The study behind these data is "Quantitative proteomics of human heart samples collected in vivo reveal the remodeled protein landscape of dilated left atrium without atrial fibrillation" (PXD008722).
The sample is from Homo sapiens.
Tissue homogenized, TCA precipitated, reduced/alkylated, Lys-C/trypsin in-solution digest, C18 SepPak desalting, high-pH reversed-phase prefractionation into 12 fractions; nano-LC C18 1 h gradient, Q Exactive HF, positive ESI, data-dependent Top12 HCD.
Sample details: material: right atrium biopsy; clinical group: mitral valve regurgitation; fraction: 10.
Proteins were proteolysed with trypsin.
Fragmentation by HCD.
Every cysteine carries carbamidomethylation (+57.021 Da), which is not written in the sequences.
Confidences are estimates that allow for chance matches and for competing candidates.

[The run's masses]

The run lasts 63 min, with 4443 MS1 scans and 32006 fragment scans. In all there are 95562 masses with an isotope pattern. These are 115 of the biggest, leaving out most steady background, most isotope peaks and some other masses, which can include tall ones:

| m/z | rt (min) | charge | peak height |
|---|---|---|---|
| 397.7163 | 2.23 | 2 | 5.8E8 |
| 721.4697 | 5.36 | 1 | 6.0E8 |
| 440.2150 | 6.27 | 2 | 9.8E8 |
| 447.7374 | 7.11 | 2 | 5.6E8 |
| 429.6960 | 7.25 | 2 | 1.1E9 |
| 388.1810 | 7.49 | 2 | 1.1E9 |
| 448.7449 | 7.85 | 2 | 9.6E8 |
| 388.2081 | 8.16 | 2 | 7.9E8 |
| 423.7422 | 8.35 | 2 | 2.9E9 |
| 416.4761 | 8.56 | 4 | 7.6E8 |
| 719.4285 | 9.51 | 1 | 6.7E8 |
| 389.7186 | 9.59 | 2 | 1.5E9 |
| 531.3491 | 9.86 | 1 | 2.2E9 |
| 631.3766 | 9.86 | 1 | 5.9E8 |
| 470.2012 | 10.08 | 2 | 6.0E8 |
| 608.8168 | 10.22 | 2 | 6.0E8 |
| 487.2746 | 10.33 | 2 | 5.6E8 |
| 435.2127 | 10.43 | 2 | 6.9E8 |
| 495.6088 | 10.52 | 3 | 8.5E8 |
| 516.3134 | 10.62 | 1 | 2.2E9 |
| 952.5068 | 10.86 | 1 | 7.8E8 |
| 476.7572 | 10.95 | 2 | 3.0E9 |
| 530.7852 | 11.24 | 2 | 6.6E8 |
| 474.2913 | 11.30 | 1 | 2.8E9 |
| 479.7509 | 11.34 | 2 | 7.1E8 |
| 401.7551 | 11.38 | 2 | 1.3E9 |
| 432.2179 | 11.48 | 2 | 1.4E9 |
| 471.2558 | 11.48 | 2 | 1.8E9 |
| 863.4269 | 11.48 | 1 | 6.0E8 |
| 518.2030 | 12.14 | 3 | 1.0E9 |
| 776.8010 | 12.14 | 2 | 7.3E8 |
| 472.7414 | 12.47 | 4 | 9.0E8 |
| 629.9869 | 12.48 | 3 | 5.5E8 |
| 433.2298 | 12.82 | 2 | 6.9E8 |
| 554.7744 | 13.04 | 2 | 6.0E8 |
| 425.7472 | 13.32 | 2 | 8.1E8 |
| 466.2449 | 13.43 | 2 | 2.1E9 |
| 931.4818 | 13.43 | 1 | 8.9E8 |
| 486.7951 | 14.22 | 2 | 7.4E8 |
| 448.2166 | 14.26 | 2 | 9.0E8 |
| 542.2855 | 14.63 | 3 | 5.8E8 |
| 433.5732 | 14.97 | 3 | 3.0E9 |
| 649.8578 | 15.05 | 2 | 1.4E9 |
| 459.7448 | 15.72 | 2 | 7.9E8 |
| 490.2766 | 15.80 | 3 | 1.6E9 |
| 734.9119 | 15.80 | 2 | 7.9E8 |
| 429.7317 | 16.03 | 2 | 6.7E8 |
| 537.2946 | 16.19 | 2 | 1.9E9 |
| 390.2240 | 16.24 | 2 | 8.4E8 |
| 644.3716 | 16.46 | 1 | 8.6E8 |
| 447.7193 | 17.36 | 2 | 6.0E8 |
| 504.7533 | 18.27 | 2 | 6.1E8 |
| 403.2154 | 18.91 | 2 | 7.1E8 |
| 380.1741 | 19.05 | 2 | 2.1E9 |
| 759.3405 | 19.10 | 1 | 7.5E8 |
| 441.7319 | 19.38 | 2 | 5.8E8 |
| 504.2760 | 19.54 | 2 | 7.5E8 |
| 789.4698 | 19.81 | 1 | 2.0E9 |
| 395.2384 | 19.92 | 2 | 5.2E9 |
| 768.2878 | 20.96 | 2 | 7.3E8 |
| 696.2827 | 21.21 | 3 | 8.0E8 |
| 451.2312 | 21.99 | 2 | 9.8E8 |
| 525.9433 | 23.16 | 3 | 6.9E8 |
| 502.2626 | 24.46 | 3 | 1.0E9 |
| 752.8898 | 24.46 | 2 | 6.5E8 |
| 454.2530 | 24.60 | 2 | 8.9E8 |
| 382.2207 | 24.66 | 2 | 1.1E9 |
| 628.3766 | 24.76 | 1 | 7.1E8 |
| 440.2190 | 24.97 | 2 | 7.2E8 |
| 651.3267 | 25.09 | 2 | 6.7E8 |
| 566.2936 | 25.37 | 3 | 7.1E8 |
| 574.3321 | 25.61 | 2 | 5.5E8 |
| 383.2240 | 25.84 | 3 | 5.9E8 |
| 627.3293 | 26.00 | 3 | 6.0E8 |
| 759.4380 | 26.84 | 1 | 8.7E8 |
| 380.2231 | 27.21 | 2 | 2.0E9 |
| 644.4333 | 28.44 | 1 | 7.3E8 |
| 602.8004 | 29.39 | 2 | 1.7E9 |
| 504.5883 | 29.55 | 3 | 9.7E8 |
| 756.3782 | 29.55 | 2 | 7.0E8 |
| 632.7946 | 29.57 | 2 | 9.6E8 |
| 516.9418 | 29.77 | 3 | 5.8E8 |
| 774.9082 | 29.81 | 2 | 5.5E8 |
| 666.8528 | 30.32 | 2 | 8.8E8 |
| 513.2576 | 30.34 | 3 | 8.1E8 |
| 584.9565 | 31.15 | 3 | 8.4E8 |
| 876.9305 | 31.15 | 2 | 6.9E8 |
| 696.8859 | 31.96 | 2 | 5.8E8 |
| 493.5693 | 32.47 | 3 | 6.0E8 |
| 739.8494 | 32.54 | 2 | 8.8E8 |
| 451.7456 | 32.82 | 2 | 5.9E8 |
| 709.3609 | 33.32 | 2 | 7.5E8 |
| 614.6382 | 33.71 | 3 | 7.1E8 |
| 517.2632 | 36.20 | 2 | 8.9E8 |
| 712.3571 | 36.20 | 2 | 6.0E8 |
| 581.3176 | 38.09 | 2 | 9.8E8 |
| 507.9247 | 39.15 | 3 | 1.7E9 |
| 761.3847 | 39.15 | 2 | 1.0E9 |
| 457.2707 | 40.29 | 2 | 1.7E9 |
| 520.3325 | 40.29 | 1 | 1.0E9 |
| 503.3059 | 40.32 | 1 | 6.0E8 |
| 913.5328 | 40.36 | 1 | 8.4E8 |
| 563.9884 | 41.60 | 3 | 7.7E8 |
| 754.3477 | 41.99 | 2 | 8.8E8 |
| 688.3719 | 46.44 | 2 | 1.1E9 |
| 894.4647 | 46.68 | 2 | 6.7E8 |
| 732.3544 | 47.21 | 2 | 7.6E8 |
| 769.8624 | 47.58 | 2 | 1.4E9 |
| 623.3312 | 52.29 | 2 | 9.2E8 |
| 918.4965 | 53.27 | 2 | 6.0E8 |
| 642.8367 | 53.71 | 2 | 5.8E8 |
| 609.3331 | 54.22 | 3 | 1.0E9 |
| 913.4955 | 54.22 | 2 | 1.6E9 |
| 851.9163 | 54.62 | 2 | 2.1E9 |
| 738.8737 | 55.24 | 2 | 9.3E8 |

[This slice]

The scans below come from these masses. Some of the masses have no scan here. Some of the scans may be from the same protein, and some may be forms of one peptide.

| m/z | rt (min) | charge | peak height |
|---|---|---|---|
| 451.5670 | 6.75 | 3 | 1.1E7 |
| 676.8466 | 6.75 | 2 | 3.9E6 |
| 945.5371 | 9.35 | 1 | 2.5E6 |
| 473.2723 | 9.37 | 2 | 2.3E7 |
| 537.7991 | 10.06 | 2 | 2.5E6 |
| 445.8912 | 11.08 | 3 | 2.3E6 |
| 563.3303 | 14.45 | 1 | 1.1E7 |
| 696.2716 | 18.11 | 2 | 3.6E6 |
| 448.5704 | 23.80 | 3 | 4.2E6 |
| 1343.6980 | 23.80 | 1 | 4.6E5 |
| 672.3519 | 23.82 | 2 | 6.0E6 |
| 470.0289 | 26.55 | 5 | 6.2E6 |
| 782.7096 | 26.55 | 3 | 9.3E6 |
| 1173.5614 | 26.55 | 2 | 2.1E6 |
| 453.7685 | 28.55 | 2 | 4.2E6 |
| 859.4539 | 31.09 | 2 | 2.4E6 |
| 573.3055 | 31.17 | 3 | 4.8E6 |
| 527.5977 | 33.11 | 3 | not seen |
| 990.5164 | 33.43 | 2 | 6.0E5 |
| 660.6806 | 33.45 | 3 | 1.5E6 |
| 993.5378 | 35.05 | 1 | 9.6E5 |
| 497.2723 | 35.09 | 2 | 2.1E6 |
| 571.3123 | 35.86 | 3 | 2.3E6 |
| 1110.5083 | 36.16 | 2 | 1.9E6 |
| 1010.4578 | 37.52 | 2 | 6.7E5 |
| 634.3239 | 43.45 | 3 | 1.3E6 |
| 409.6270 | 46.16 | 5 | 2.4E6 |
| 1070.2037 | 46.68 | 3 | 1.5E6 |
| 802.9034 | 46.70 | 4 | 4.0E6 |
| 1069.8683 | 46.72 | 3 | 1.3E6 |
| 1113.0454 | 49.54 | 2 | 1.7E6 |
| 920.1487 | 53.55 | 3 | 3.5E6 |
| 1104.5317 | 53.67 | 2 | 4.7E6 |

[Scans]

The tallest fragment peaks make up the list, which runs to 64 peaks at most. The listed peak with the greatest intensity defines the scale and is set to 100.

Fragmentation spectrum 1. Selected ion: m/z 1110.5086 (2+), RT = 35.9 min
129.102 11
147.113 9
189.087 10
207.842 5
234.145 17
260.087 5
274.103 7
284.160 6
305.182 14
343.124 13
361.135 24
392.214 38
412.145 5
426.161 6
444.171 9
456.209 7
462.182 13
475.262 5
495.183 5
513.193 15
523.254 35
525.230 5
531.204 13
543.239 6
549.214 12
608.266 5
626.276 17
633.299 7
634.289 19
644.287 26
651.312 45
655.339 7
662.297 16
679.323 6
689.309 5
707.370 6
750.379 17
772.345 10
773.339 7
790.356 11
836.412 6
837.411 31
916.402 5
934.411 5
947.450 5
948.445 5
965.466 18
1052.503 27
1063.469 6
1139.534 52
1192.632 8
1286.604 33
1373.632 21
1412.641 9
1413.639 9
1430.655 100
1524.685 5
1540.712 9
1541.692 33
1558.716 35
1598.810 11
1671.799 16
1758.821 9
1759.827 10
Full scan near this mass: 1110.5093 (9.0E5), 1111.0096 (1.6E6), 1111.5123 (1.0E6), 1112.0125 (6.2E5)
Potential peptides: {"TSGDTSLQGSFSSQSVQMSASK": 0.99}
Matched peaks:
y1-H2O 129.102
y1 147.113
b2 189.087
y2 234.145
int. SGD 260.087
int. GDT 274.103
y3 305.182
b4-H2O 343.124
b4 361.135
y4 392.214
b5-H2O 444.171
b5 462.182
y5 523.254
b6-H2O 531.204
b6 549.214
y6-H2O 633.299
y6-NH3 634.289
b7-H2O 644.287
y6 651.312
b7 662.297
y7 750.379
b8-H2O 772.345
b8 790.356
y8 837.411
b10-H2O 916.402
b10 934.411
y9-NH3 948.445
y9 965.466
y10 1052.503
b11-H2O 1063.469
y11 1139.534
y12 1286.604
y13 1373.632
y14-H2O 1412.641
y14-NH3 1413.639
y14 1430.655
y15-H2O 1540.712
y15-NH3 1541.692
y15 1558.716
y16 1671.799
y17 1758.821
y17 isotope 1759.827

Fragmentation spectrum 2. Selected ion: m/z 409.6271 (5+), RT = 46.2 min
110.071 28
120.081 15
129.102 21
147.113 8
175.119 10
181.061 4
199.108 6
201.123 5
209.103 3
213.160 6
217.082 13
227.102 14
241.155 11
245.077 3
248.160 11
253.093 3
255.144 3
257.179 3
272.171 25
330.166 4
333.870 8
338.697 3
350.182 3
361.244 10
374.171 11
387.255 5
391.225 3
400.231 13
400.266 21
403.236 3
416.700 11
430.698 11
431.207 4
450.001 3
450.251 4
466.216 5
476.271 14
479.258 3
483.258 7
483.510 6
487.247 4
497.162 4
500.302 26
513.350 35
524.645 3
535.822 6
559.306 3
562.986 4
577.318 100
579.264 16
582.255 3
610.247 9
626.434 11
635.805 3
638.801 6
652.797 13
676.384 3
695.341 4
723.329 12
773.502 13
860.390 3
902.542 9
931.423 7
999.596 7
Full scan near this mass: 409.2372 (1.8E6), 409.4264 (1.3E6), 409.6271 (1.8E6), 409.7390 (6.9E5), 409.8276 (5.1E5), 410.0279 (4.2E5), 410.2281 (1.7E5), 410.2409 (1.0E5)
Potential peptides: unidentified

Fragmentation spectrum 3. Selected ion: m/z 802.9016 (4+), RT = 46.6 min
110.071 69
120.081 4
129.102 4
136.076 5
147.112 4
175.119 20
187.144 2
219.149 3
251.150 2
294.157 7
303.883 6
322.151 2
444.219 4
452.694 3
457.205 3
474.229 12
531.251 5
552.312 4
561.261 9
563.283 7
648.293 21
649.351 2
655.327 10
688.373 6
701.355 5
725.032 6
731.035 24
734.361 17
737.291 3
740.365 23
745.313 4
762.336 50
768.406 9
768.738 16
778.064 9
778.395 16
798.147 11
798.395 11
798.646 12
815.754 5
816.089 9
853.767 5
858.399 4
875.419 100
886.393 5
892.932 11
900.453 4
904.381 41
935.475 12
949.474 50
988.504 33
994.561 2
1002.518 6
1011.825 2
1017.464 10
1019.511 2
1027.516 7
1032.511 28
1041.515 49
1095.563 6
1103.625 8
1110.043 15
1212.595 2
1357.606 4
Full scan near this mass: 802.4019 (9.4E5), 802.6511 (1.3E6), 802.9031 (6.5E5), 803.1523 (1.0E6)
Potential peptides: {"AREEAMTDLPAGDRLTGIPSHILNSSPSDR selected as M+2": 0.90}
Matched peaks:
Imm-H 110.071
y1 175.119
int. HI 251.150
int. PSH 322.151
b8++ 452.694
y4-NH3 457.205
y4 474.229
y5 561.261
y10++ 563.283
y6 648.293
y12++ 655.327
b21+++ 740.365
y7-NH3 745.313
y7 762.336
y22+++ 768.406
y22+++ isotope 768.738
b22+++ 778.064
b22+++ isotope 778.395
prec-NH3++++ 798.147
prec-NH3++++ isotope 798.395
prec-NH3++++ 2nd isotope 798.646
b23+++ 815.754
b23+++ isotope 816.089
b24+++ 853.767
y8-NH3 858.399
y8 875.419
b17++ 892.932
b8 904.381
b18++ 949.474
y9 988.504
y19-H2O++ 1002.518
b9 1017.464
b20-H2O++ 1032.511
b20++ 1041.515
y21++ 1095.563
b21++ 1110.043
y11 1212.595
b13 1357.606

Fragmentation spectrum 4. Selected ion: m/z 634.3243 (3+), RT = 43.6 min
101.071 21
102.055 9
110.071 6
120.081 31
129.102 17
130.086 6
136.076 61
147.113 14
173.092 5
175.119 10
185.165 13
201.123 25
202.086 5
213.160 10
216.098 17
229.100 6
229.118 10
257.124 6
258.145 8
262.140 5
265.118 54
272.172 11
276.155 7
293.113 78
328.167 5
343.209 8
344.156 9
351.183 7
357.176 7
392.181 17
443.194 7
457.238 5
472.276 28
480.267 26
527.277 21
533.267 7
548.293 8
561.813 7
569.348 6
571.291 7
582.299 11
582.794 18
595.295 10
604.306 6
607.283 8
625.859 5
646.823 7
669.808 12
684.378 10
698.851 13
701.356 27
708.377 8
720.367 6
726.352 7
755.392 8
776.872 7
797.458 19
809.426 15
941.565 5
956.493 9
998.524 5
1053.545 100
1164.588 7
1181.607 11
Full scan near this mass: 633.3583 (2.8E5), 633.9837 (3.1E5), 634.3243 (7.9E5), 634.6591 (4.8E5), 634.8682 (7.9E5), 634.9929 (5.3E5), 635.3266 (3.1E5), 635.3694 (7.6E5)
Potential peptides: {"YEVLSQQPFTLDHAPR": 0.99}
Matched peaks:
Imm-Q 101.071
Imm-E 102.055
Imm-H 110.071
Imm-F 120.081
Imm-Y 136.076
y1 175.119
int. VL-CO 185.165
int. LS 201.123
int. VL 213.160
int. SQ 216.098
int. EV 229.118
int. QQ 257.124
a2 265.118
y2 272.172
b2 293.113
y3 343.209
int. SQQ 344.156
b3 392.181
int. LSQQ 457.238
y4 480.267
y9++ 527.277
y10-H2O++ 582.299
y10-NH3++ 582.794
y5 595.295
y11-NH3++ 646.823
y12++ 698.851
y6 708.377
y13++ 755.392
y7 809.426
y8 956.493
y9 1053.545
y10-NH3 1164.588
y10 1181.607

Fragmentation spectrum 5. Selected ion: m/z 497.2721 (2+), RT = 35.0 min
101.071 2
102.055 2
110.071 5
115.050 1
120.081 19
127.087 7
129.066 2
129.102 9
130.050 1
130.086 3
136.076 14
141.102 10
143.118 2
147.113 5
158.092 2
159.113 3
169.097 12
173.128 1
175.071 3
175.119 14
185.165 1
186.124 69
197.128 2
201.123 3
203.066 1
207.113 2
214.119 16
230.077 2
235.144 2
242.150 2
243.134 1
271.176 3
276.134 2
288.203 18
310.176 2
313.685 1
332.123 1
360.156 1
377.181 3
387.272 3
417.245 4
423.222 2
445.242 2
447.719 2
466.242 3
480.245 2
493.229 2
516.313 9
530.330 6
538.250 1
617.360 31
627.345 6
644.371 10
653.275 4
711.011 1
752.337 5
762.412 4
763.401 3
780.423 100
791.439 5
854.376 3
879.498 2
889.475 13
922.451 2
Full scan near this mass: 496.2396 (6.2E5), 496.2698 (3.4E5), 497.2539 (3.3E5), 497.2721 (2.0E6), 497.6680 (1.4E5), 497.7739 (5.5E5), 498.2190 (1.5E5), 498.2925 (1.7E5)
Potential peptides: {"NVYSLEIR": 0.99}
Matched peaks:
Imm-E 102.055
Imm-Y 136.076
y1-NH3 158.092
int. SL-CO 173.128
y1 175.119
a2 186.124
int. SL 201.123
b2 214.119
int. LE 243.134
y2-NH3 271.176
y2 288.203
b3-NH3 360.156
b3 377.181
y3 417.245
int. YSLE 493.229
y4 530.330
y5 617.360
y6-H2O 762.412
y6-NH3 763.401
y6 780.423
y7 879.498
Another precursor seems to contribute: DSFQEVLR, 2+, precursor 497.25. Ions: b2 203.066, y3 387.272, y4 516.313, y5 644.371, y6 791.439

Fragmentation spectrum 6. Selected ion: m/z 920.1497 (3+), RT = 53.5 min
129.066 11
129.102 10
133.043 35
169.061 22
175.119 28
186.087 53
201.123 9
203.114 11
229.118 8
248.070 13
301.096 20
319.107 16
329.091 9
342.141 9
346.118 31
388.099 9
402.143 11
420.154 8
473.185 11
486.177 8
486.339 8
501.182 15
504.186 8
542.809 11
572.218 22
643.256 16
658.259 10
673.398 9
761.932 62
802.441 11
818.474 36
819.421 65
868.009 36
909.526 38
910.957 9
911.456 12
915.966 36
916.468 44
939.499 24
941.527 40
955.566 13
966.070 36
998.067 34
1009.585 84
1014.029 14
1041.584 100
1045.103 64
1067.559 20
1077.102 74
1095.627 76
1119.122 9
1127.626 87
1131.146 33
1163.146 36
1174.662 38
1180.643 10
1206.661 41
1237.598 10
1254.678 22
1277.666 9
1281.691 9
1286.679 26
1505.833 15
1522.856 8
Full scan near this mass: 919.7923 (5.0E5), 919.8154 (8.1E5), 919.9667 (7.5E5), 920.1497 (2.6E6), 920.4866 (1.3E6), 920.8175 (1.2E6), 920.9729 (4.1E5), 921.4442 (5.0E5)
Potential peptides: {"GQCSATASLM[Oxidation]VLPLVEEPSREVVLR selected as M+1": 0.99}
Matched peaks:
Imm-C(cam) 133.043
b2-NH3 169.061
y1 175.119
b2 186.087
int. SL 201.123
int. VE 229.118
int. CS 248.070
int. CSA-H2O 301.096
int. CSA 319.107
b3-NH3 329.091
b3 346.118
int. CSAT 420.154
b5-H2O 486.177
y4 486.339
b5 504.186
y9++ 542.809
b7-H2O 658.259
y13++ 761.932
y14++ 818.474
y15++ 868.009
y16-CH4SO++ 909.526
y16++ 941.527
y8 955.566
y17-CH4SO++ 966.070
y17++ 998.067
y18-CH4SO++ 1009.585
y18++ 1041.584
y19-CH4SO++ 1045.103
y19++ 1077.102
y20-CH4SO++ 1095.627
y20-NH3++ 1119.122
y20++ 1127.626
y21-CH4SO++ 1131.146
y21++ 1163.146
y22-CH4SO++ 1174.662
y22++ 1206.661
y23-CH4SO++ 1254.678
y23-H2O++ 1277.666
y23++ 1286.679
y13-NH3 1505.833
y13 1522.856

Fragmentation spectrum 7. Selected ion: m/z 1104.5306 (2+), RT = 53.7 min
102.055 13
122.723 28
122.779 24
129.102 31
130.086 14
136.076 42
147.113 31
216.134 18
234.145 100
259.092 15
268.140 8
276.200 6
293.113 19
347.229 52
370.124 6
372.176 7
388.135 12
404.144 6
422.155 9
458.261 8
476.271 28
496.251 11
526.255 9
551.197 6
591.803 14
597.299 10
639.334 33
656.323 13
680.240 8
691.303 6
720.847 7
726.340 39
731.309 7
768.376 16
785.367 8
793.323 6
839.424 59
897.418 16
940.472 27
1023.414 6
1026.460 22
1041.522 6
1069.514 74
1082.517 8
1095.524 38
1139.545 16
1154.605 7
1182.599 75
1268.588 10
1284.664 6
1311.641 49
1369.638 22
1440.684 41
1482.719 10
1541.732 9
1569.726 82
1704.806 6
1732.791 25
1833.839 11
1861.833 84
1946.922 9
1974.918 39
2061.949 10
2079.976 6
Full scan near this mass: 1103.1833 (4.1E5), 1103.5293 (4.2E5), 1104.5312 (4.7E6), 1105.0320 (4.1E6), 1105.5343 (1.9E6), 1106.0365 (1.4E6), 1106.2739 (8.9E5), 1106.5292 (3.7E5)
Potential peptides: {"[Gln->pyro-Glu]-QREVTEITEIEEEYEISK": 0.99}
Matched peaks:
Imm-E 102.055
y1-H2O 129.102
y1-NH3 130.086
Imm-Y 136.076
y1 147.113
y2-H2O 216.134
y2 234.145
int. EE 259.092
b2 268.140
int. EY 293.113
y3 347.229
int. EEE-H2O 370.124
int. EIE 372.176
int. EEE 388.135
int. EEY-H2O 404.144
int. EEY 422.155
y4-H2O 458.261
y4 476.271
b4 496.251
b9-H2O++ 526.255
int. EEEY 551.197
b10++ 591.803
b5 597.299
y5 639.334
b11++ 656.323
b12++ 720.847
b6 726.340
y6 768.376
b13++ 785.367
b7 839.424
y7 897.418
b8 940.472
y8 1026.460
a9 1041.522
b9 1069.514
prec-H2O++ 1095.524
y9 1139.545
a10 1154.605
b10 1182.599
y10 1268.588
b11 1311.641
y11 1369.638
b12 1440.684
y12 1482.719
a13 1541.732
b13 1569.726
b14 1732.791
a15 1833.839
b15 1861.833
a16 1946.922
b16 1974.918
b17 2061.949

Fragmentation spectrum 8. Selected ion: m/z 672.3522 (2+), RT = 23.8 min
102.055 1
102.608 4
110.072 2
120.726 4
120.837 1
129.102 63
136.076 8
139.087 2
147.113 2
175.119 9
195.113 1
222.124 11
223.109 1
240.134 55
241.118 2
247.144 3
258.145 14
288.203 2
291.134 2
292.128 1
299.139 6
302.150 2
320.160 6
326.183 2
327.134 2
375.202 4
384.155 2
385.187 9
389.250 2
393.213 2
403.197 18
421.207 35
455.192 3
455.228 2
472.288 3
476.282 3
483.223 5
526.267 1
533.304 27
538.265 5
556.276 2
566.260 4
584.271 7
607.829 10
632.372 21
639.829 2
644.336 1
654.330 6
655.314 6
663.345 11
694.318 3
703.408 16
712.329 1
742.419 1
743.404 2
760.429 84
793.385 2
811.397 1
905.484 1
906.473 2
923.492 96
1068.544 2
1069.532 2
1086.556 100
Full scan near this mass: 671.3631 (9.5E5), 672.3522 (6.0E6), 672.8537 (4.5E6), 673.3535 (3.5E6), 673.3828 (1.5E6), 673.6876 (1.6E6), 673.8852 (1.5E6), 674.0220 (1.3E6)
Potential peptides: {"EKYYGAVGSTLR": 0.99}
Matched peaks:
a1 102.055
Imm-Y 136.076
y1 175.119
b2-H2O 240.134
b2-NH3 241.118
b2 258.145
y2 288.203
int. YGA 292.128
int. YY-CO 299.139
int. YY 327.134
int. YYG 384.155
y3 389.250
a3 393.213
b3-H2O 403.197
b3 421.207
int. YYGA 455.192
int. KYY 455.228
y4 476.282
y5 533.304
a4 556.276
b4-H2O 566.260
b4 584.271
y11++ 607.829
y6 632.372
prec-H2O++ 663.345
b6-H2O 694.318
y7 703.408
b6 712.329
y8-H2O 742.419
y8-NH3 743.404
y8 760.429
b7-H2O 793.385
b7 811.397
y9-H2O 905.484
y9-NH3 906.473
y9 923.492
y10-H2O 1068.544
y10-NH3 1069.532
y10 1086.556

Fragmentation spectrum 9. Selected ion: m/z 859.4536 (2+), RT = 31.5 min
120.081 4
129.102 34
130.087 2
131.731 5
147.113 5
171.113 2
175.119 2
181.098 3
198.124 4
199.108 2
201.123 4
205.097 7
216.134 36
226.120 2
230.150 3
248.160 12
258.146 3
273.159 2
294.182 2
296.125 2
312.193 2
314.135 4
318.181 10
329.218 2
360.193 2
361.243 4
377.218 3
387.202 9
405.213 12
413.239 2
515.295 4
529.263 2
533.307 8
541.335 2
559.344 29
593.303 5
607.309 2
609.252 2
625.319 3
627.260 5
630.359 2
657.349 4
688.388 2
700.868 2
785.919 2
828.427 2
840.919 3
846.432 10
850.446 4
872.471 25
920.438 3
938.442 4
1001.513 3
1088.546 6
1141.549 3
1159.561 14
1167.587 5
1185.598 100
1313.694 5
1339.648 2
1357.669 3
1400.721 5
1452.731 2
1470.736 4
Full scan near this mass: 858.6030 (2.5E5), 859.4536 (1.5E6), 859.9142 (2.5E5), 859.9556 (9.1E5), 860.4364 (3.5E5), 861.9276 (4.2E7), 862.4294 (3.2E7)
Potential peptides: {"FGLSKPSEPSEPTITK": 0.99}
Matched peaks:
Imm-F 120.081
y1-H2O 129.102
y1-NH3 130.087
y1 147.113
int. GL 171.113
int. PT-H2O 181.098
int. SK-H2O 198.124
int. PT 199.108
int. LS 201.123
b2 205.097
int. SK 216.134
y2-H2O 230.150
y2 248.160
int. GLS 258.146
int. PTI-H2O 294.182
int. PSE-H2O 296.125
int. PTI 312.193
int. PSE 314.135
b3 318.181
int. LSK 329.218
y3 361.243
a4 377.218
b4-H2O 387.202
b4 405.213
int. PTIT 413.239
b5-H2O 515.295
b5 533.307
y5-H2O 541.335
y5 559.344
y11++ 593.303
int. PSEPTI 625.319
int. PSEPSE 627.260
b6 630.359
y12++ 657.349
y6 688.388
y13++ 700.868
y15++ 785.919
b8-H2O 828.427
b8 846.432
prec-H2O++ 850.446
y8 872.471
y9 1001.513
y10 1088.546
b11-H2O 1141.549
b11 1159.561
y11-H2O 1167.587
y11 1185.598
y12 1313.694
b13-H2O 1339.648
b13 1357.669
y13 1400.721
b14-H2O 1452.731
b14 1470.736

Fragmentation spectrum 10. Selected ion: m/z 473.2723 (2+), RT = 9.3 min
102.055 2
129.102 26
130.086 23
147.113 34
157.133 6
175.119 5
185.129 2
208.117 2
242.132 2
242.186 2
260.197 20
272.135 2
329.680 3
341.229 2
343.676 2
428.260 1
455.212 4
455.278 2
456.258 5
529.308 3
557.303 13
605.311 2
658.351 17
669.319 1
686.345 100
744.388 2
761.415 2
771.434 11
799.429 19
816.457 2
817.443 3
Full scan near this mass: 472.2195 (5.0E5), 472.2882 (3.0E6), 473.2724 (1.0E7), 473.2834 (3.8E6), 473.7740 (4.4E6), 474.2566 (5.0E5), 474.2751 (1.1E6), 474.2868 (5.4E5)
Potential peptides: {"ALRSEEIK": 0.99}
Matched peaks:
Imm-E 102.055
y1-H2O 129.102
y1-NH3 130.086
y1 147.113
a2 157.133
b2 185.129
y2-H2O 242.186
y2 260.197
b3 341.229
b6++ 343.676
b4 428.260
a5 529.308
b5 557.303
y5 605.311
a6 658.351
b6-NH3 669.319
b6 686.345
y6-NH3 744.388
y6 761.415
a7 771.434
b7 799.429

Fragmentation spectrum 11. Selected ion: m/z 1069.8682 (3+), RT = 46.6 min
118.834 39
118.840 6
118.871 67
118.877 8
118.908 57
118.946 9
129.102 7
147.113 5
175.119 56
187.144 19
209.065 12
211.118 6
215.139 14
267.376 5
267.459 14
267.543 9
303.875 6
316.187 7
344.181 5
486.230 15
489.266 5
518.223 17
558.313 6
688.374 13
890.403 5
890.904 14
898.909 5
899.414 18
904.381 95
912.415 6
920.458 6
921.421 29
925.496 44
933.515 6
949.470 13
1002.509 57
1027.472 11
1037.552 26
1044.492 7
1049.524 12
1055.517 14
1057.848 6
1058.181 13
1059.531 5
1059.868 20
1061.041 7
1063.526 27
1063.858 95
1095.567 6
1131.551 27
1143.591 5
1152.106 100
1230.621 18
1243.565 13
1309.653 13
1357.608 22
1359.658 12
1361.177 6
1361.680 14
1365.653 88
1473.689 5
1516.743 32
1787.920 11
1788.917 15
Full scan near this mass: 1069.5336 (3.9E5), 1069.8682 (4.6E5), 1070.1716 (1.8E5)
Potential peptides: {"AREEAMTDLPAGDRLTGIPSHILNSSPSDR selected as M+1": 0.60}
Matched peaks:
y1 175.119
int. LT-CO 187.144
b2-NH3 211.118
int. LT 215.139
b4 486.230
b8 904.381
y17++ 925.496
b18++ 949.470
y19-H2O++ 1002.509
prec-H2O+++ 1063.526
prec-NH3+++ 1063.858
y21++ 1095.567
y22-NH3++ 1143.591
y22++ 1152.106
y12 1309.653
b13 1357.608
y26++ 1361.177
y26++ isotope 1361.680
b29++ 1516.743

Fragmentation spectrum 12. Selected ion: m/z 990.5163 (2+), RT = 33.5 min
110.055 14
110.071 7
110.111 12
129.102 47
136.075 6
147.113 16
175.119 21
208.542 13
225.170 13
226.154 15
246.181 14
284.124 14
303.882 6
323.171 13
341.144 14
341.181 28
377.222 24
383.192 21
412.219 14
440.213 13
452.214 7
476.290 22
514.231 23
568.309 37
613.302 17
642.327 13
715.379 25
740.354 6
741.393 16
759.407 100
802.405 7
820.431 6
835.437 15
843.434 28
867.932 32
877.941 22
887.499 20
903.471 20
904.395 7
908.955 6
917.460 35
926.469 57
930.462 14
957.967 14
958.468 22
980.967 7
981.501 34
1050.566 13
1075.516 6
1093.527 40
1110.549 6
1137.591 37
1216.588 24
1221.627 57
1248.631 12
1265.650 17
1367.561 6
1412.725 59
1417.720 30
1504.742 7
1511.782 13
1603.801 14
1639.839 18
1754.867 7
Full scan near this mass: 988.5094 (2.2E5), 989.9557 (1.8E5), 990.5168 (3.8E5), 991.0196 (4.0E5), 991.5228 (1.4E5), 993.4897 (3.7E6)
Potential peptides: {"KPDQVFQSYKPGEVMVK": 0.99}
Matched peaks:
y1-H2O 129.102
Imm-Y 136.075
y1 147.113
b2 226.154
y2 246.181
int. PGE 284.124
b3-H2O 323.171
int. PDQ 341.144
b3 341.181
y3 377.222
int. PGEV 383.192
int. KPGE 412.219
int. PDQV 440.213
b4-NH3 452.214
y4 476.290
int. PGEVM 514.231
b5 568.309
int. PGEVMV 613.302
b6 715.379
y7-H2O 741.393
y7 759.407
b14++ 802.405
y14++ 820.431
b7 843.434
b15++ 867.932
y15++ 877.941
y8 887.499
b16-NH3++ 908.955
b16++ 917.460
y16++ 926.469
b8 930.462
prec-H2O++ 981.501
y9 1050.566
b9-H2O 1075.516
b9 1093.527
y10 1137.591
b10 1221.627
y11-NH3 1248.631
y11 1265.650
y12 1412.725
b13 1504.742
y13 1511.782
b14 1603.801
y14 1639.839
y15 1754.867

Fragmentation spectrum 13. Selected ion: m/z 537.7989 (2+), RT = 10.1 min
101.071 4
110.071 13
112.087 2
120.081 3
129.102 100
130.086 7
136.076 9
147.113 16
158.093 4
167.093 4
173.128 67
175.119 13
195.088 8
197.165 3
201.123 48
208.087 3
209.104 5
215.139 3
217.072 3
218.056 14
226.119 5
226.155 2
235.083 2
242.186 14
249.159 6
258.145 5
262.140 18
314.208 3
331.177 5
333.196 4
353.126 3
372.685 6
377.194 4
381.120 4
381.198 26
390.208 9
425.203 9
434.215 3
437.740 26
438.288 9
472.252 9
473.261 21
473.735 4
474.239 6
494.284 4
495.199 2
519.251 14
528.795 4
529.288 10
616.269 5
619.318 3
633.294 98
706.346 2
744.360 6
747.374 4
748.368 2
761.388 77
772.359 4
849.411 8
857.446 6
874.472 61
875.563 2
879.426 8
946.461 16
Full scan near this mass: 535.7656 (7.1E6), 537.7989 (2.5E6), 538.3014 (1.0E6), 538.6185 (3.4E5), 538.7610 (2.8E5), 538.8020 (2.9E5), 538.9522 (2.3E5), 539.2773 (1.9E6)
Potential peptides: {"SLLKNENTR": 0.99}
Matched peaks:
Imm-R-NH3 112.087
y1-NH3 158.093
a2 173.128
y1 175.119
b2 201.123
int. LK 242.186
b3 314.208
y6-NH3++ 372.685
y6++ 381.198
y3 390.208
y7++ 437.740
y8++ 494.284
y4 519.251
prec-H2O++ 528.795
prec-NH3++ 529.288
y5-NH3 616.269
y5 633.294
y6-NH3 744.360
y6 761.388
y7-NH3 857.446
y7 874.472

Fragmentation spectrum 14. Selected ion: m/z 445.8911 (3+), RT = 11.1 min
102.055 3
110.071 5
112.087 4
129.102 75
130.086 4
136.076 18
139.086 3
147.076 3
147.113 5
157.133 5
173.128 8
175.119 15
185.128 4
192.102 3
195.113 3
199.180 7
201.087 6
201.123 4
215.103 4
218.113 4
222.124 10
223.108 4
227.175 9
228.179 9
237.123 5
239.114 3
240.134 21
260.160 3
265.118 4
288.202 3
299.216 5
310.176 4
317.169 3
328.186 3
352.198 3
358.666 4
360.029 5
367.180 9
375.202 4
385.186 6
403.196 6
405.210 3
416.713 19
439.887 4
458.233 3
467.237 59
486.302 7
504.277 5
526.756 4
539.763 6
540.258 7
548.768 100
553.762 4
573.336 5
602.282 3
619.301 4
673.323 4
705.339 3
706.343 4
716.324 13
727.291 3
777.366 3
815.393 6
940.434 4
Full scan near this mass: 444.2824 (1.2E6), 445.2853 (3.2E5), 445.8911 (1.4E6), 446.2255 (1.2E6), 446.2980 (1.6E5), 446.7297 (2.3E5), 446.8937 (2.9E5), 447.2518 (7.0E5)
Potential peptides: {"[Gln->pyro-Glu]-QKYTVNQCRR": 0.99}
Matched peaks:
Imm-R-NH3 112.087
Imm-Y 136.076
int. TV-CO 173.128
y1 175.119
int. TV 201.123
b2-H2O 222.124
b2-NH3 223.108
int. YT-CO 237.123
b2 240.134
int. YT 265.118
y5-NH3++ 358.666
y5++ 367.180
a3 375.202
b3-H2O 385.186
b3 403.196
y6++ 416.713
prec-H2O+++ 439.887
y7-H2O++ 458.233
y7++ 467.237
y8-H2O++ 539.763
y8-NH3++ 540.258
y8++ 548.768
y4-NH3 602.282
y5-NH3 716.324
y6-NH3 815.393

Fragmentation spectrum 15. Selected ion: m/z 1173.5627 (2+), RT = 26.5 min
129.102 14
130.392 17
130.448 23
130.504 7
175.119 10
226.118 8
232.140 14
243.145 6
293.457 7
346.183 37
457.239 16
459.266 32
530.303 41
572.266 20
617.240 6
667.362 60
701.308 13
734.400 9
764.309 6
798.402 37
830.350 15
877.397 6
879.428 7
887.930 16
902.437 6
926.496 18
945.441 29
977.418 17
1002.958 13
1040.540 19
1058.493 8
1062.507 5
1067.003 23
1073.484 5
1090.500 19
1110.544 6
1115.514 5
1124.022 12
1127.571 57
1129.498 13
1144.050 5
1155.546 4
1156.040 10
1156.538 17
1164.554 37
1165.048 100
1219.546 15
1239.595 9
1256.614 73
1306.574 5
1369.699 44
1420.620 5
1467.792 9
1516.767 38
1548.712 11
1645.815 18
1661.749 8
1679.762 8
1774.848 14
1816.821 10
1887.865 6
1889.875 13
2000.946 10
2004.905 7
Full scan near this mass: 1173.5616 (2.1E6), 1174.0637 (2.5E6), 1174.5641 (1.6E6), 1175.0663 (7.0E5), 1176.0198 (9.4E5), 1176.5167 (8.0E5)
Potential peptides: {"VNKDDEEFIESNKMHAINGR": 0.99}
Matched peaks:
y1 175.119
y2 232.140
int. NK 243.145
y3 346.183
b4 457.239
y4 459.266
y5 530.303
b5 572.266
y6 667.362
b6 701.308
y7 798.402
b7 830.350
y15++ 887.930
y8 926.496
y16++ 945.441
b8 977.418
y17++ 1002.958
y9 1040.540
y18-NH3++ 1058.493
a9 1062.507
y18++ 1067.003
b9-NH3 1073.484
b9 1090.500
y10-NH3 1110.544
y19-NH3++ 1115.514
y19++ 1124.022
y10 1127.571
prec-H2O++ 1164.554
prec-NH3++ 1165.048
b10 1219.546
y11-NH3 1239.595
y11 1256.614
b11 1306.574
y12 1369.699
b12 1420.620
y13 1516.767
b13 1548.712
y14 1645.815
b14-H2O 1661.749
b14 1679.762
y15 1774.848
b15 1816.821
b16 1887.865
y16 1889.875
b17 2000.946
y17 2004.905

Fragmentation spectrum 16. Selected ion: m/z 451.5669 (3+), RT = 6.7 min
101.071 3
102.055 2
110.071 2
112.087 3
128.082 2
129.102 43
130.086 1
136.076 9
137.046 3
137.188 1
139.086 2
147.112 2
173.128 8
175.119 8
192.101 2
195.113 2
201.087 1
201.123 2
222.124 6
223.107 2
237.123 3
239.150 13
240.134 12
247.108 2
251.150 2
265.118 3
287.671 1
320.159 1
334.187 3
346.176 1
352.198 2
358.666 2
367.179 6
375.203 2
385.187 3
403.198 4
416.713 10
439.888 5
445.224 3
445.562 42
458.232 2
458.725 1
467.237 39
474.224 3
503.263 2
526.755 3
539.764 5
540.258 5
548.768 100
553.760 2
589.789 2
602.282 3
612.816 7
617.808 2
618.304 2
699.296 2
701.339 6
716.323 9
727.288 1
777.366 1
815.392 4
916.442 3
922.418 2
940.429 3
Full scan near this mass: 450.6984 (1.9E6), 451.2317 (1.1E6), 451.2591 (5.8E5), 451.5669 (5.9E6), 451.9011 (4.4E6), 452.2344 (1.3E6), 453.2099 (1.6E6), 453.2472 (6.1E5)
Compared with scan 14, the neutral mass is about 17.03 Da heavier. Shared peaks include scan 14's y1, y5++, y6++, y7++ and y8++.
Potential peptides: {"QKYTVNQCRR": 0.99}
Matched peaks:
a1 101.071
Imm-R-NH3 112.087
Imm-Y 136.076
int. TV-CO 173.128
y1 175.119
int. TV 201.123
int. YT-CO 237.123
b2-H2O 239.150
b2-NH3 240.134
int. YT-H2O 247.108
int. YT 265.118
y5-NH3++ 358.666
y5++ 367.179
b3-NH3 403.198
y6++ 416.713
prec-H2O+++ 445.562
y7-H2O++ 458.232
y7-NH3++ 458.725
y7++ 467.237
y3-NH3 474.224
b4-H2O 503.263
y8-H2O++ 539.764
y8-NH3++ 540.258
y8++ 548.768
b9++ 589.789
y4-NH3 602.282
y9++ 612.816
y5-NH3 716.323
y6-NH3 815.392
y7-NH3 916.442

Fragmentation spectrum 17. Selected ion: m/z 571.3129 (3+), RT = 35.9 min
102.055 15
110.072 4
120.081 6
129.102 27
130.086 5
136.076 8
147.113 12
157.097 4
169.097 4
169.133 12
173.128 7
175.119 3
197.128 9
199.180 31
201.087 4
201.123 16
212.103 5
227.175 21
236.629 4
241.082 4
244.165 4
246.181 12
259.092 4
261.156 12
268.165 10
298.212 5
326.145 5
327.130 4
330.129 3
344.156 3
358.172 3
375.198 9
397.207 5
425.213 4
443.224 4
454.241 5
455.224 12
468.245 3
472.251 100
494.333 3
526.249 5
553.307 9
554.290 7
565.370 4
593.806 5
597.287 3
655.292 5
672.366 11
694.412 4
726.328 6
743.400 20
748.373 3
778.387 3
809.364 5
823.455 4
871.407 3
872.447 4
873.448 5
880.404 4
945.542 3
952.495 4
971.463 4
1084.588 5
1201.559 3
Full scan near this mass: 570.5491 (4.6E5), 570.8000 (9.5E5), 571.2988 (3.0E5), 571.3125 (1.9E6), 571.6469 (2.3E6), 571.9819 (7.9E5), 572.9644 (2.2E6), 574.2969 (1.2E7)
Potential peptides: no confident match

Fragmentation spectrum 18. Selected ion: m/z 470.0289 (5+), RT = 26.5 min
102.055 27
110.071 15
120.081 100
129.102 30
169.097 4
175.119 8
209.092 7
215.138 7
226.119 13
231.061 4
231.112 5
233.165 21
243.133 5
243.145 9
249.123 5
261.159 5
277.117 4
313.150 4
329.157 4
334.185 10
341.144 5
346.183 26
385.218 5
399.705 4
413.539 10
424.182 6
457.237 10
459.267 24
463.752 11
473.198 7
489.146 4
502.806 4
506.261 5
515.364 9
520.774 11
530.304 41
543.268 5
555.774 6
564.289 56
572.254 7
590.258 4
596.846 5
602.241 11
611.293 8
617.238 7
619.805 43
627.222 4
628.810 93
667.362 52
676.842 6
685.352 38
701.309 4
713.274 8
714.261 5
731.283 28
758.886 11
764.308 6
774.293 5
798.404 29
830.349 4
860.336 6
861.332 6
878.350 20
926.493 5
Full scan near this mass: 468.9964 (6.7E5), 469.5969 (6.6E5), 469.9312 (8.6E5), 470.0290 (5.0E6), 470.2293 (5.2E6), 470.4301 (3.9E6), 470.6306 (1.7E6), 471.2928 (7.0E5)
The same neutral mass as scan 15, in a different charge state and at about the same time. Recurring here: scan 15's b7, y1, y3, y4, y5, y6, y7 and y8.
Potential peptides: {"VNKDDEEFIESNKMHAINGR": 0.99}
Matched peaks:
Imm-E 102.055
Imm-H 110.071
Imm-F 120.081
y1 175.119
int. IE-CO 215.138
int. DD 231.061
int. FI-CO 233.165
int. IE 243.133
int. NK 243.145
int. EF-CO 249.123
int. FI 261.159
int. EF 277.117
y3-NH3 329.157
y6++ 334.185
y3 346.183
y7++ 399.705
b4 457.237
y4 459.267
y8++ 463.752
int. NKDD 473.198
int. DDEE 489.146
y13+++ 506.261
y9++ 520.774
y5 530.304
y10-NH3++ 555.774
y10++ 564.289
y11-H2O++ 619.805
y11++ 628.810
y6 667.362
y12-NH3++ 676.842
y12++ 685.352
b6 701.309
y13++ 758.886
y7 798.404
b7 830.349
y8 926.493

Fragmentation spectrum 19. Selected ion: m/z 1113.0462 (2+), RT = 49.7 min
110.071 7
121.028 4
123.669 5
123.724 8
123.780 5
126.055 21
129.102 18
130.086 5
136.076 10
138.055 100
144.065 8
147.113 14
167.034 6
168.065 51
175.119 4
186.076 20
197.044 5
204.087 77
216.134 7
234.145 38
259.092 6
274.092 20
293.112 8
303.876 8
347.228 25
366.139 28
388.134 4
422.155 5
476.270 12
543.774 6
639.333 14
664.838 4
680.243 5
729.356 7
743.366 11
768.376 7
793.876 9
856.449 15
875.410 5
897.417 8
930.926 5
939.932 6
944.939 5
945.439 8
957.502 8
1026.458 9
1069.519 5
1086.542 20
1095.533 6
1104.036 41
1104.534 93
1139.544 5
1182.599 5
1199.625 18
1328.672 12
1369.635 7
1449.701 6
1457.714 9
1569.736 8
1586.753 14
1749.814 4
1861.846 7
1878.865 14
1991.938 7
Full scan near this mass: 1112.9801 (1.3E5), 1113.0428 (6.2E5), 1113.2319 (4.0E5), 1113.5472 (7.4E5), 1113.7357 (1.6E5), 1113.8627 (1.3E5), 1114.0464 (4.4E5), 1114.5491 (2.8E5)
Relative to scan 7, the neutral mass is about 17.03 Da heavier. Recurring here: that scan's y3, y4, y5, y6, y7, y8, y9 and y11. Moved by the same mass: scan 7's b6 to 743.366, b7 to 856.449, b8 to 957.502, b9 to 1086.542, b10 to 1199.625.
Potential peptides: {"QREVTEITEIEEEYEISK": 0.99}
Matched peaks:
y1-H2O 129.102
y1-NH3 130.086
Imm-Y 136.076
y1 147.113
y2-H2O 216.134
y2 234.145
int. EE 259.092
int. EY 293.112
y3 347.228
int. EEE 388.134
int. EEY 422.155
y4 476.270
b9++ 543.774
y5 639.333
b11++ 664.838
b12++ 729.356
b6 743.366
y6 768.376
b13++ 793.876
b7 856.449
b14++ 875.410
y7 897.417
b15-H2O++ 930.926
b15++ 939.932
b8 957.502
y8 1026.458
b9-NH3 1069.519
b9 1086.542
prec-H2O++ 1104.036
prec-NH3++ 1104.534
y9 1139.544
b10-NH3 1182.599
b10 1199.625
b11 1328.672
y11 1369.635
b12 1457.714
b13-NH3 1569.736
b13 1586.753
b14 1749.814
b15-NH3 1861.846
b15 1878.865
b16 1991.938

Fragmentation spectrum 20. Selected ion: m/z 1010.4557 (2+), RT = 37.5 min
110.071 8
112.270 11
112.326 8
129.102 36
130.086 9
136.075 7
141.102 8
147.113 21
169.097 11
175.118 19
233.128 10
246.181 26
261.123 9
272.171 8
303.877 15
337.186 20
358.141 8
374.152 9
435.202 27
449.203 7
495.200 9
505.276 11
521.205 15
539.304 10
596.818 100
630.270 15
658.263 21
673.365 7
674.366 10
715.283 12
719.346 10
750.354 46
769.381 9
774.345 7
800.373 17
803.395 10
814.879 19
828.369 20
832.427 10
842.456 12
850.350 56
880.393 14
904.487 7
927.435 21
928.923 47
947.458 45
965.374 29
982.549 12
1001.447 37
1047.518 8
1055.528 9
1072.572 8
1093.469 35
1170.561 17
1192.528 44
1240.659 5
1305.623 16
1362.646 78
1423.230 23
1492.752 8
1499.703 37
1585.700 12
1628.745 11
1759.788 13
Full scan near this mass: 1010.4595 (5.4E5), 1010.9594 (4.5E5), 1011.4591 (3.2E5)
Potential peptides: {"YPMEHGIVKDWNDMER": 0.99}
Matched peaks:
Imm-H 110.071
Imm-Y 136.075
y1 175.118
a2 233.128
b2 261.123
int. PME 358.141
b3-H2O 374.152
y3 435.202
int. PMEH 495.200
b4 521.205
a5 630.270
b5 658.263
b6 715.283
y12++ 750.354
a7 800.373
y13++ 814.879
b7 828.369
y6 850.350
y14++ 880.393
b8 927.435
y15++ 928.923
y7 965.374
prec-H2O++ 1001.447
b9 1055.528
y8 1093.469
b10 1170.561
y9 1192.528
y10 1305.623
y11 1362.646
y12 1499.703
b13 1585.700
y13 1628.745
y14 1759.788

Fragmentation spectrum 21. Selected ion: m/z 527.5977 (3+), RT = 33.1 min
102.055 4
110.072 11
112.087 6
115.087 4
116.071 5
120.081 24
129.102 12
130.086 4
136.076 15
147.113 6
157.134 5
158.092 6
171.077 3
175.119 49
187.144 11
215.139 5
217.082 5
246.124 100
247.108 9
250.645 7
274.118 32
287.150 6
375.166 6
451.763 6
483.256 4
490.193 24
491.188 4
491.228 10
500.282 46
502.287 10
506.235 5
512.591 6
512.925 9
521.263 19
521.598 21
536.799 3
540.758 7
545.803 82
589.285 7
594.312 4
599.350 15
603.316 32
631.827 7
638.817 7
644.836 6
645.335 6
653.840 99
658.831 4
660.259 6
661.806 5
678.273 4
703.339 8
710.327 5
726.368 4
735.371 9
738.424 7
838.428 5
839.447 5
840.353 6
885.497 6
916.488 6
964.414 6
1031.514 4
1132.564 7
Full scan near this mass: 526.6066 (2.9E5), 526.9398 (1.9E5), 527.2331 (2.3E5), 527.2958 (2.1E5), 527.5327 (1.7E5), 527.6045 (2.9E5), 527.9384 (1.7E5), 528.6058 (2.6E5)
Potential peptides: {"[Gln->pyro-Glu]-QYTDSTFRVPVER": 0.99}
Matched peaks:
Imm-E 102.055
Imm-R-NH3 112.087
Imm-F 120.081
Imm-Y 136.076
y1-NH3 158.092
y1 175.119
int. TD 217.082
a2 247.108
y4++ 250.645
y7++ 451.763
y4-NH3 483.256
y4 500.282
y8++ 502.287
y9-H2O++ 536.799
y9++ 545.803
y10-H2O++ 594.312
y5 599.350
y10++ 603.316
y11-H2O++ 644.836
y11-H2O++ isotope 645.335
y11++ 653.840
y12-H2O++ 726.368
y12++ 735.371
y6-NH3 738.424
y7-NH3 885.497
b8-H2O 964.414

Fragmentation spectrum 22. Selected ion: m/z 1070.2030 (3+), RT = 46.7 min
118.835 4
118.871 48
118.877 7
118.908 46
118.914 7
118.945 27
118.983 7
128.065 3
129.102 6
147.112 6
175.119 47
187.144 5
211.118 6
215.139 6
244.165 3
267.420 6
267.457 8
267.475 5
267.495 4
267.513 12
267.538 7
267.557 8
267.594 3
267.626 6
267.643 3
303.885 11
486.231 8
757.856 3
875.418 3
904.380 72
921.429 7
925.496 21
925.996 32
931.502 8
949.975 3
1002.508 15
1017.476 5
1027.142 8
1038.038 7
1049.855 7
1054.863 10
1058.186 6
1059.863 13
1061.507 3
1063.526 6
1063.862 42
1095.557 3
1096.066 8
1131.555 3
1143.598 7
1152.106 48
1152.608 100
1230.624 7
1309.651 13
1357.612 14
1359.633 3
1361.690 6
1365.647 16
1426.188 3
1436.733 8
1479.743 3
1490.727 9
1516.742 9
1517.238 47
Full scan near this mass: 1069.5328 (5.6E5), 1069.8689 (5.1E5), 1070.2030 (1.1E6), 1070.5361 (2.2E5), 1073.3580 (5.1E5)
Potential peptides: {"AREEAMTDLPAGDRLTGIPSHILNSSPSDR selected as M+2": 0.90}
Matched peaks:
y1 175.119
b2-NH3 211.118
b4 486.231
y8 875.418
b8 904.380
y17++ 925.496
y17++ isotope 925.996
y19-H2O++ 1002.508
b9 1017.476
y20-H2O++ 1038.038
prec-H2O+++ 1063.526
prec-NH3+++ 1063.862
y21++ 1095.557
y21++ isotope 1096.066
y22-NH3++ 1143.598
y22++ 1152.106
y22++ isotope 1152.608
y12 1309.651
b13 1357.612
y14 1479.743
b29++ 1516.742
b29++ isotope 1517.238

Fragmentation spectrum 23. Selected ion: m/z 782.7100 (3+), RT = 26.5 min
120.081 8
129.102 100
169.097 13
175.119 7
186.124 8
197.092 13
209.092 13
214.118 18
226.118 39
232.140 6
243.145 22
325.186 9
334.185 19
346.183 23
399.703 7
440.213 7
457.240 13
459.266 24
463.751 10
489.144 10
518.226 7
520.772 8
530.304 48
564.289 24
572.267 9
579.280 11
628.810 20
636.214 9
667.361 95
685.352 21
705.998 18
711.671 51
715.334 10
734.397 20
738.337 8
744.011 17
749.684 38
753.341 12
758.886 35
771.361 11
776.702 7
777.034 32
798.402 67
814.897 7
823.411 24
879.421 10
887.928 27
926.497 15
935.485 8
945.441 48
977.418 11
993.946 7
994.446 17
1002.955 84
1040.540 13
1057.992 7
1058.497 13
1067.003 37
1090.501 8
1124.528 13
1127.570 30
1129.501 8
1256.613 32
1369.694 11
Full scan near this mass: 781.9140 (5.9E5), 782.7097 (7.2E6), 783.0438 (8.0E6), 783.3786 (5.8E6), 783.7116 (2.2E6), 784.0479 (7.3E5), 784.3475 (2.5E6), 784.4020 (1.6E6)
The same neutral mass as scan 18, at another charge and at about the same time. Shared peaks include scan 18's y7++, y8, y8++, y9++, y10++, y11++, y12++ and y13++.
Potential peptides: {"VNKDDEEFIESNKMHAINGR": 0.99}
Matched peaks:
Imm-F 120.081
y1 175.119
a2 186.124
b2-NH3 197.092
b2 214.118
y2 232.140
int. NK 243.145
b3-NH3 325.186
y6++ 334.185
y3 346.183
y7++ 399.703
b4-NH3 440.213
b4 457.240
y4 459.266
y8++ 463.751
int. DDEE 489.144
y9++ 520.772
y5 530.304
y10++ 564.289
b5 572.267
y11++ 628.810
y6 667.361
y12++ 685.352
y18+++ 711.671
y19+++ 749.684
y13++ 758.886
prec-H2O+++ 776.702
prec-NH3+++ 777.034
y7 798.402
y14-NH3++ 814.897
y14++ 823.411
y15-NH3++ 879.421
y15++ 887.928
y8 926.497
y16++ 945.441
b8 977.418
y17-H2O++ 993.946
y17-NH3++ 994.446
y17++ 1002.955
y9 1040.540
b18++ 1057.992
y18-NH3++ 1058.497
y18++ 1067.003
b9 1090.501
y10 1127.570
y11 1256.613
y12 1369.694

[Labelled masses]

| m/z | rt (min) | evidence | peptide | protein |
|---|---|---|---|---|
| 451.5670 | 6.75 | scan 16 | QKYTVNQCRR | CP |
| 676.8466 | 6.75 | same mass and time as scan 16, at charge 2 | QKYTVNQCRR | CP |
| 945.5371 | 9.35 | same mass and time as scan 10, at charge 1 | ALRSEEIK | TTN |
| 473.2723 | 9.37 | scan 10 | ALRSEEIK | TTN |
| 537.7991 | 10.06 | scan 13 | SLLKNENTR | STAT5A (or a close relative) |
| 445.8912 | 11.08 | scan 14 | [Gln->pyro-Glu]-QKYTVNQCRR | CP |
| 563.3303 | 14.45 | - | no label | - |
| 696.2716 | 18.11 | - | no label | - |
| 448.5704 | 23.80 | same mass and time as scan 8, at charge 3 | EKYYGAVGSTLR | TTN |
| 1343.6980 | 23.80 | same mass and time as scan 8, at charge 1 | EKYYGAVGSTLR | TTN |
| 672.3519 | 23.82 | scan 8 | EKYYGAVGSTLR | TTN |
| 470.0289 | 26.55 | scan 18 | VNKDDEEFIESNKMHAINGR | CP |
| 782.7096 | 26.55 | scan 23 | VNKDDEEFIESNKMHAINGR | CP |
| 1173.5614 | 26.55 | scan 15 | VNKDDEEFIESNKMHAINGR | CP |
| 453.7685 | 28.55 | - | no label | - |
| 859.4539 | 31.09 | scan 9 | FGLSKPSEPSEPTITK | TTN |
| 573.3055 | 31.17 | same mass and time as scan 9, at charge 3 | FGLSKPSEPSEPTITK | TTN |
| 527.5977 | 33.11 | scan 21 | [Gln->pyro-Glu]-QYTDSTFRVPVER | CP |
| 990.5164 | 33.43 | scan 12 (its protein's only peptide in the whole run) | KPDQVFQSYKPGEVMVK | USP47 (rests on one peptide) |
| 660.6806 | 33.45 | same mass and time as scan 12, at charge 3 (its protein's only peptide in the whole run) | KPDQVFQSYKPGEVMVK | USP47 (rests on one peptide) |
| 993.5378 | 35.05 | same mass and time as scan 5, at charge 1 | NVYSLEIR | TTN |
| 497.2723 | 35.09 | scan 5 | NVYSLEIR | TTN |
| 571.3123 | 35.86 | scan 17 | no label | - |
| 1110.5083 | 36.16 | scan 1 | TSGDTSLQGSFSSQSVQMSASK | TTN |
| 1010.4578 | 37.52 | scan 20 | YPMEHGIVKDWNDMER | ACTR1A |
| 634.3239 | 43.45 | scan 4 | YEVLSQQPFTLDHAPR | TTN |
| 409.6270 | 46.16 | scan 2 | no label | - |
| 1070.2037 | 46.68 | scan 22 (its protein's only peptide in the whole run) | AREEAMTDLPAGDRLTGIPSHILNSSPSDR selected as M+2 | CRADD (rests on one peptide) |
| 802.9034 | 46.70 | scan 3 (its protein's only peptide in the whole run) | AREEAMTDLPAGDRLTGIPSHILNSSPSDR selected as M+2 | CRADD (rests on one peptide) |
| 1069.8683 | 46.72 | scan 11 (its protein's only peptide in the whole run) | AREEAMTDLPAGDRLTGIPSHILNSSPSDR selected as M+1 (uncertain) | CRADD, if the peptide is right (rests on one peptide) |
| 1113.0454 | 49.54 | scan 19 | QREVTEITEIEEEYEISK | TTN |
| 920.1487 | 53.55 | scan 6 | GQCSATASLM[Oxidation]VLPLVEEPSREVVLR selected as M+1 | TTN |
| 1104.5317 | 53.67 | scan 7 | [Gln->pyro-Glu]-QREVTEITEIEEEYEISK | TTN |

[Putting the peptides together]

- Scans 1, 4, 5, 6, 7, 8, 9, 10 and 19: 8 peptides of Titin (TTN, Q8WZ42). These scans cover residues 31563-31574, 32127-32142, 33165-33182, 33287-33302, 33903-33910, 34114-34121 and 34140-34186 of its 34350 residues.
- Scans 14, 15, 16, 18, 21 and 23: 3 peptides of Ceruloplasmin (CP, P00450). These scans cover residues 711-720, 786-798 and 945-964 of its 1065 residues.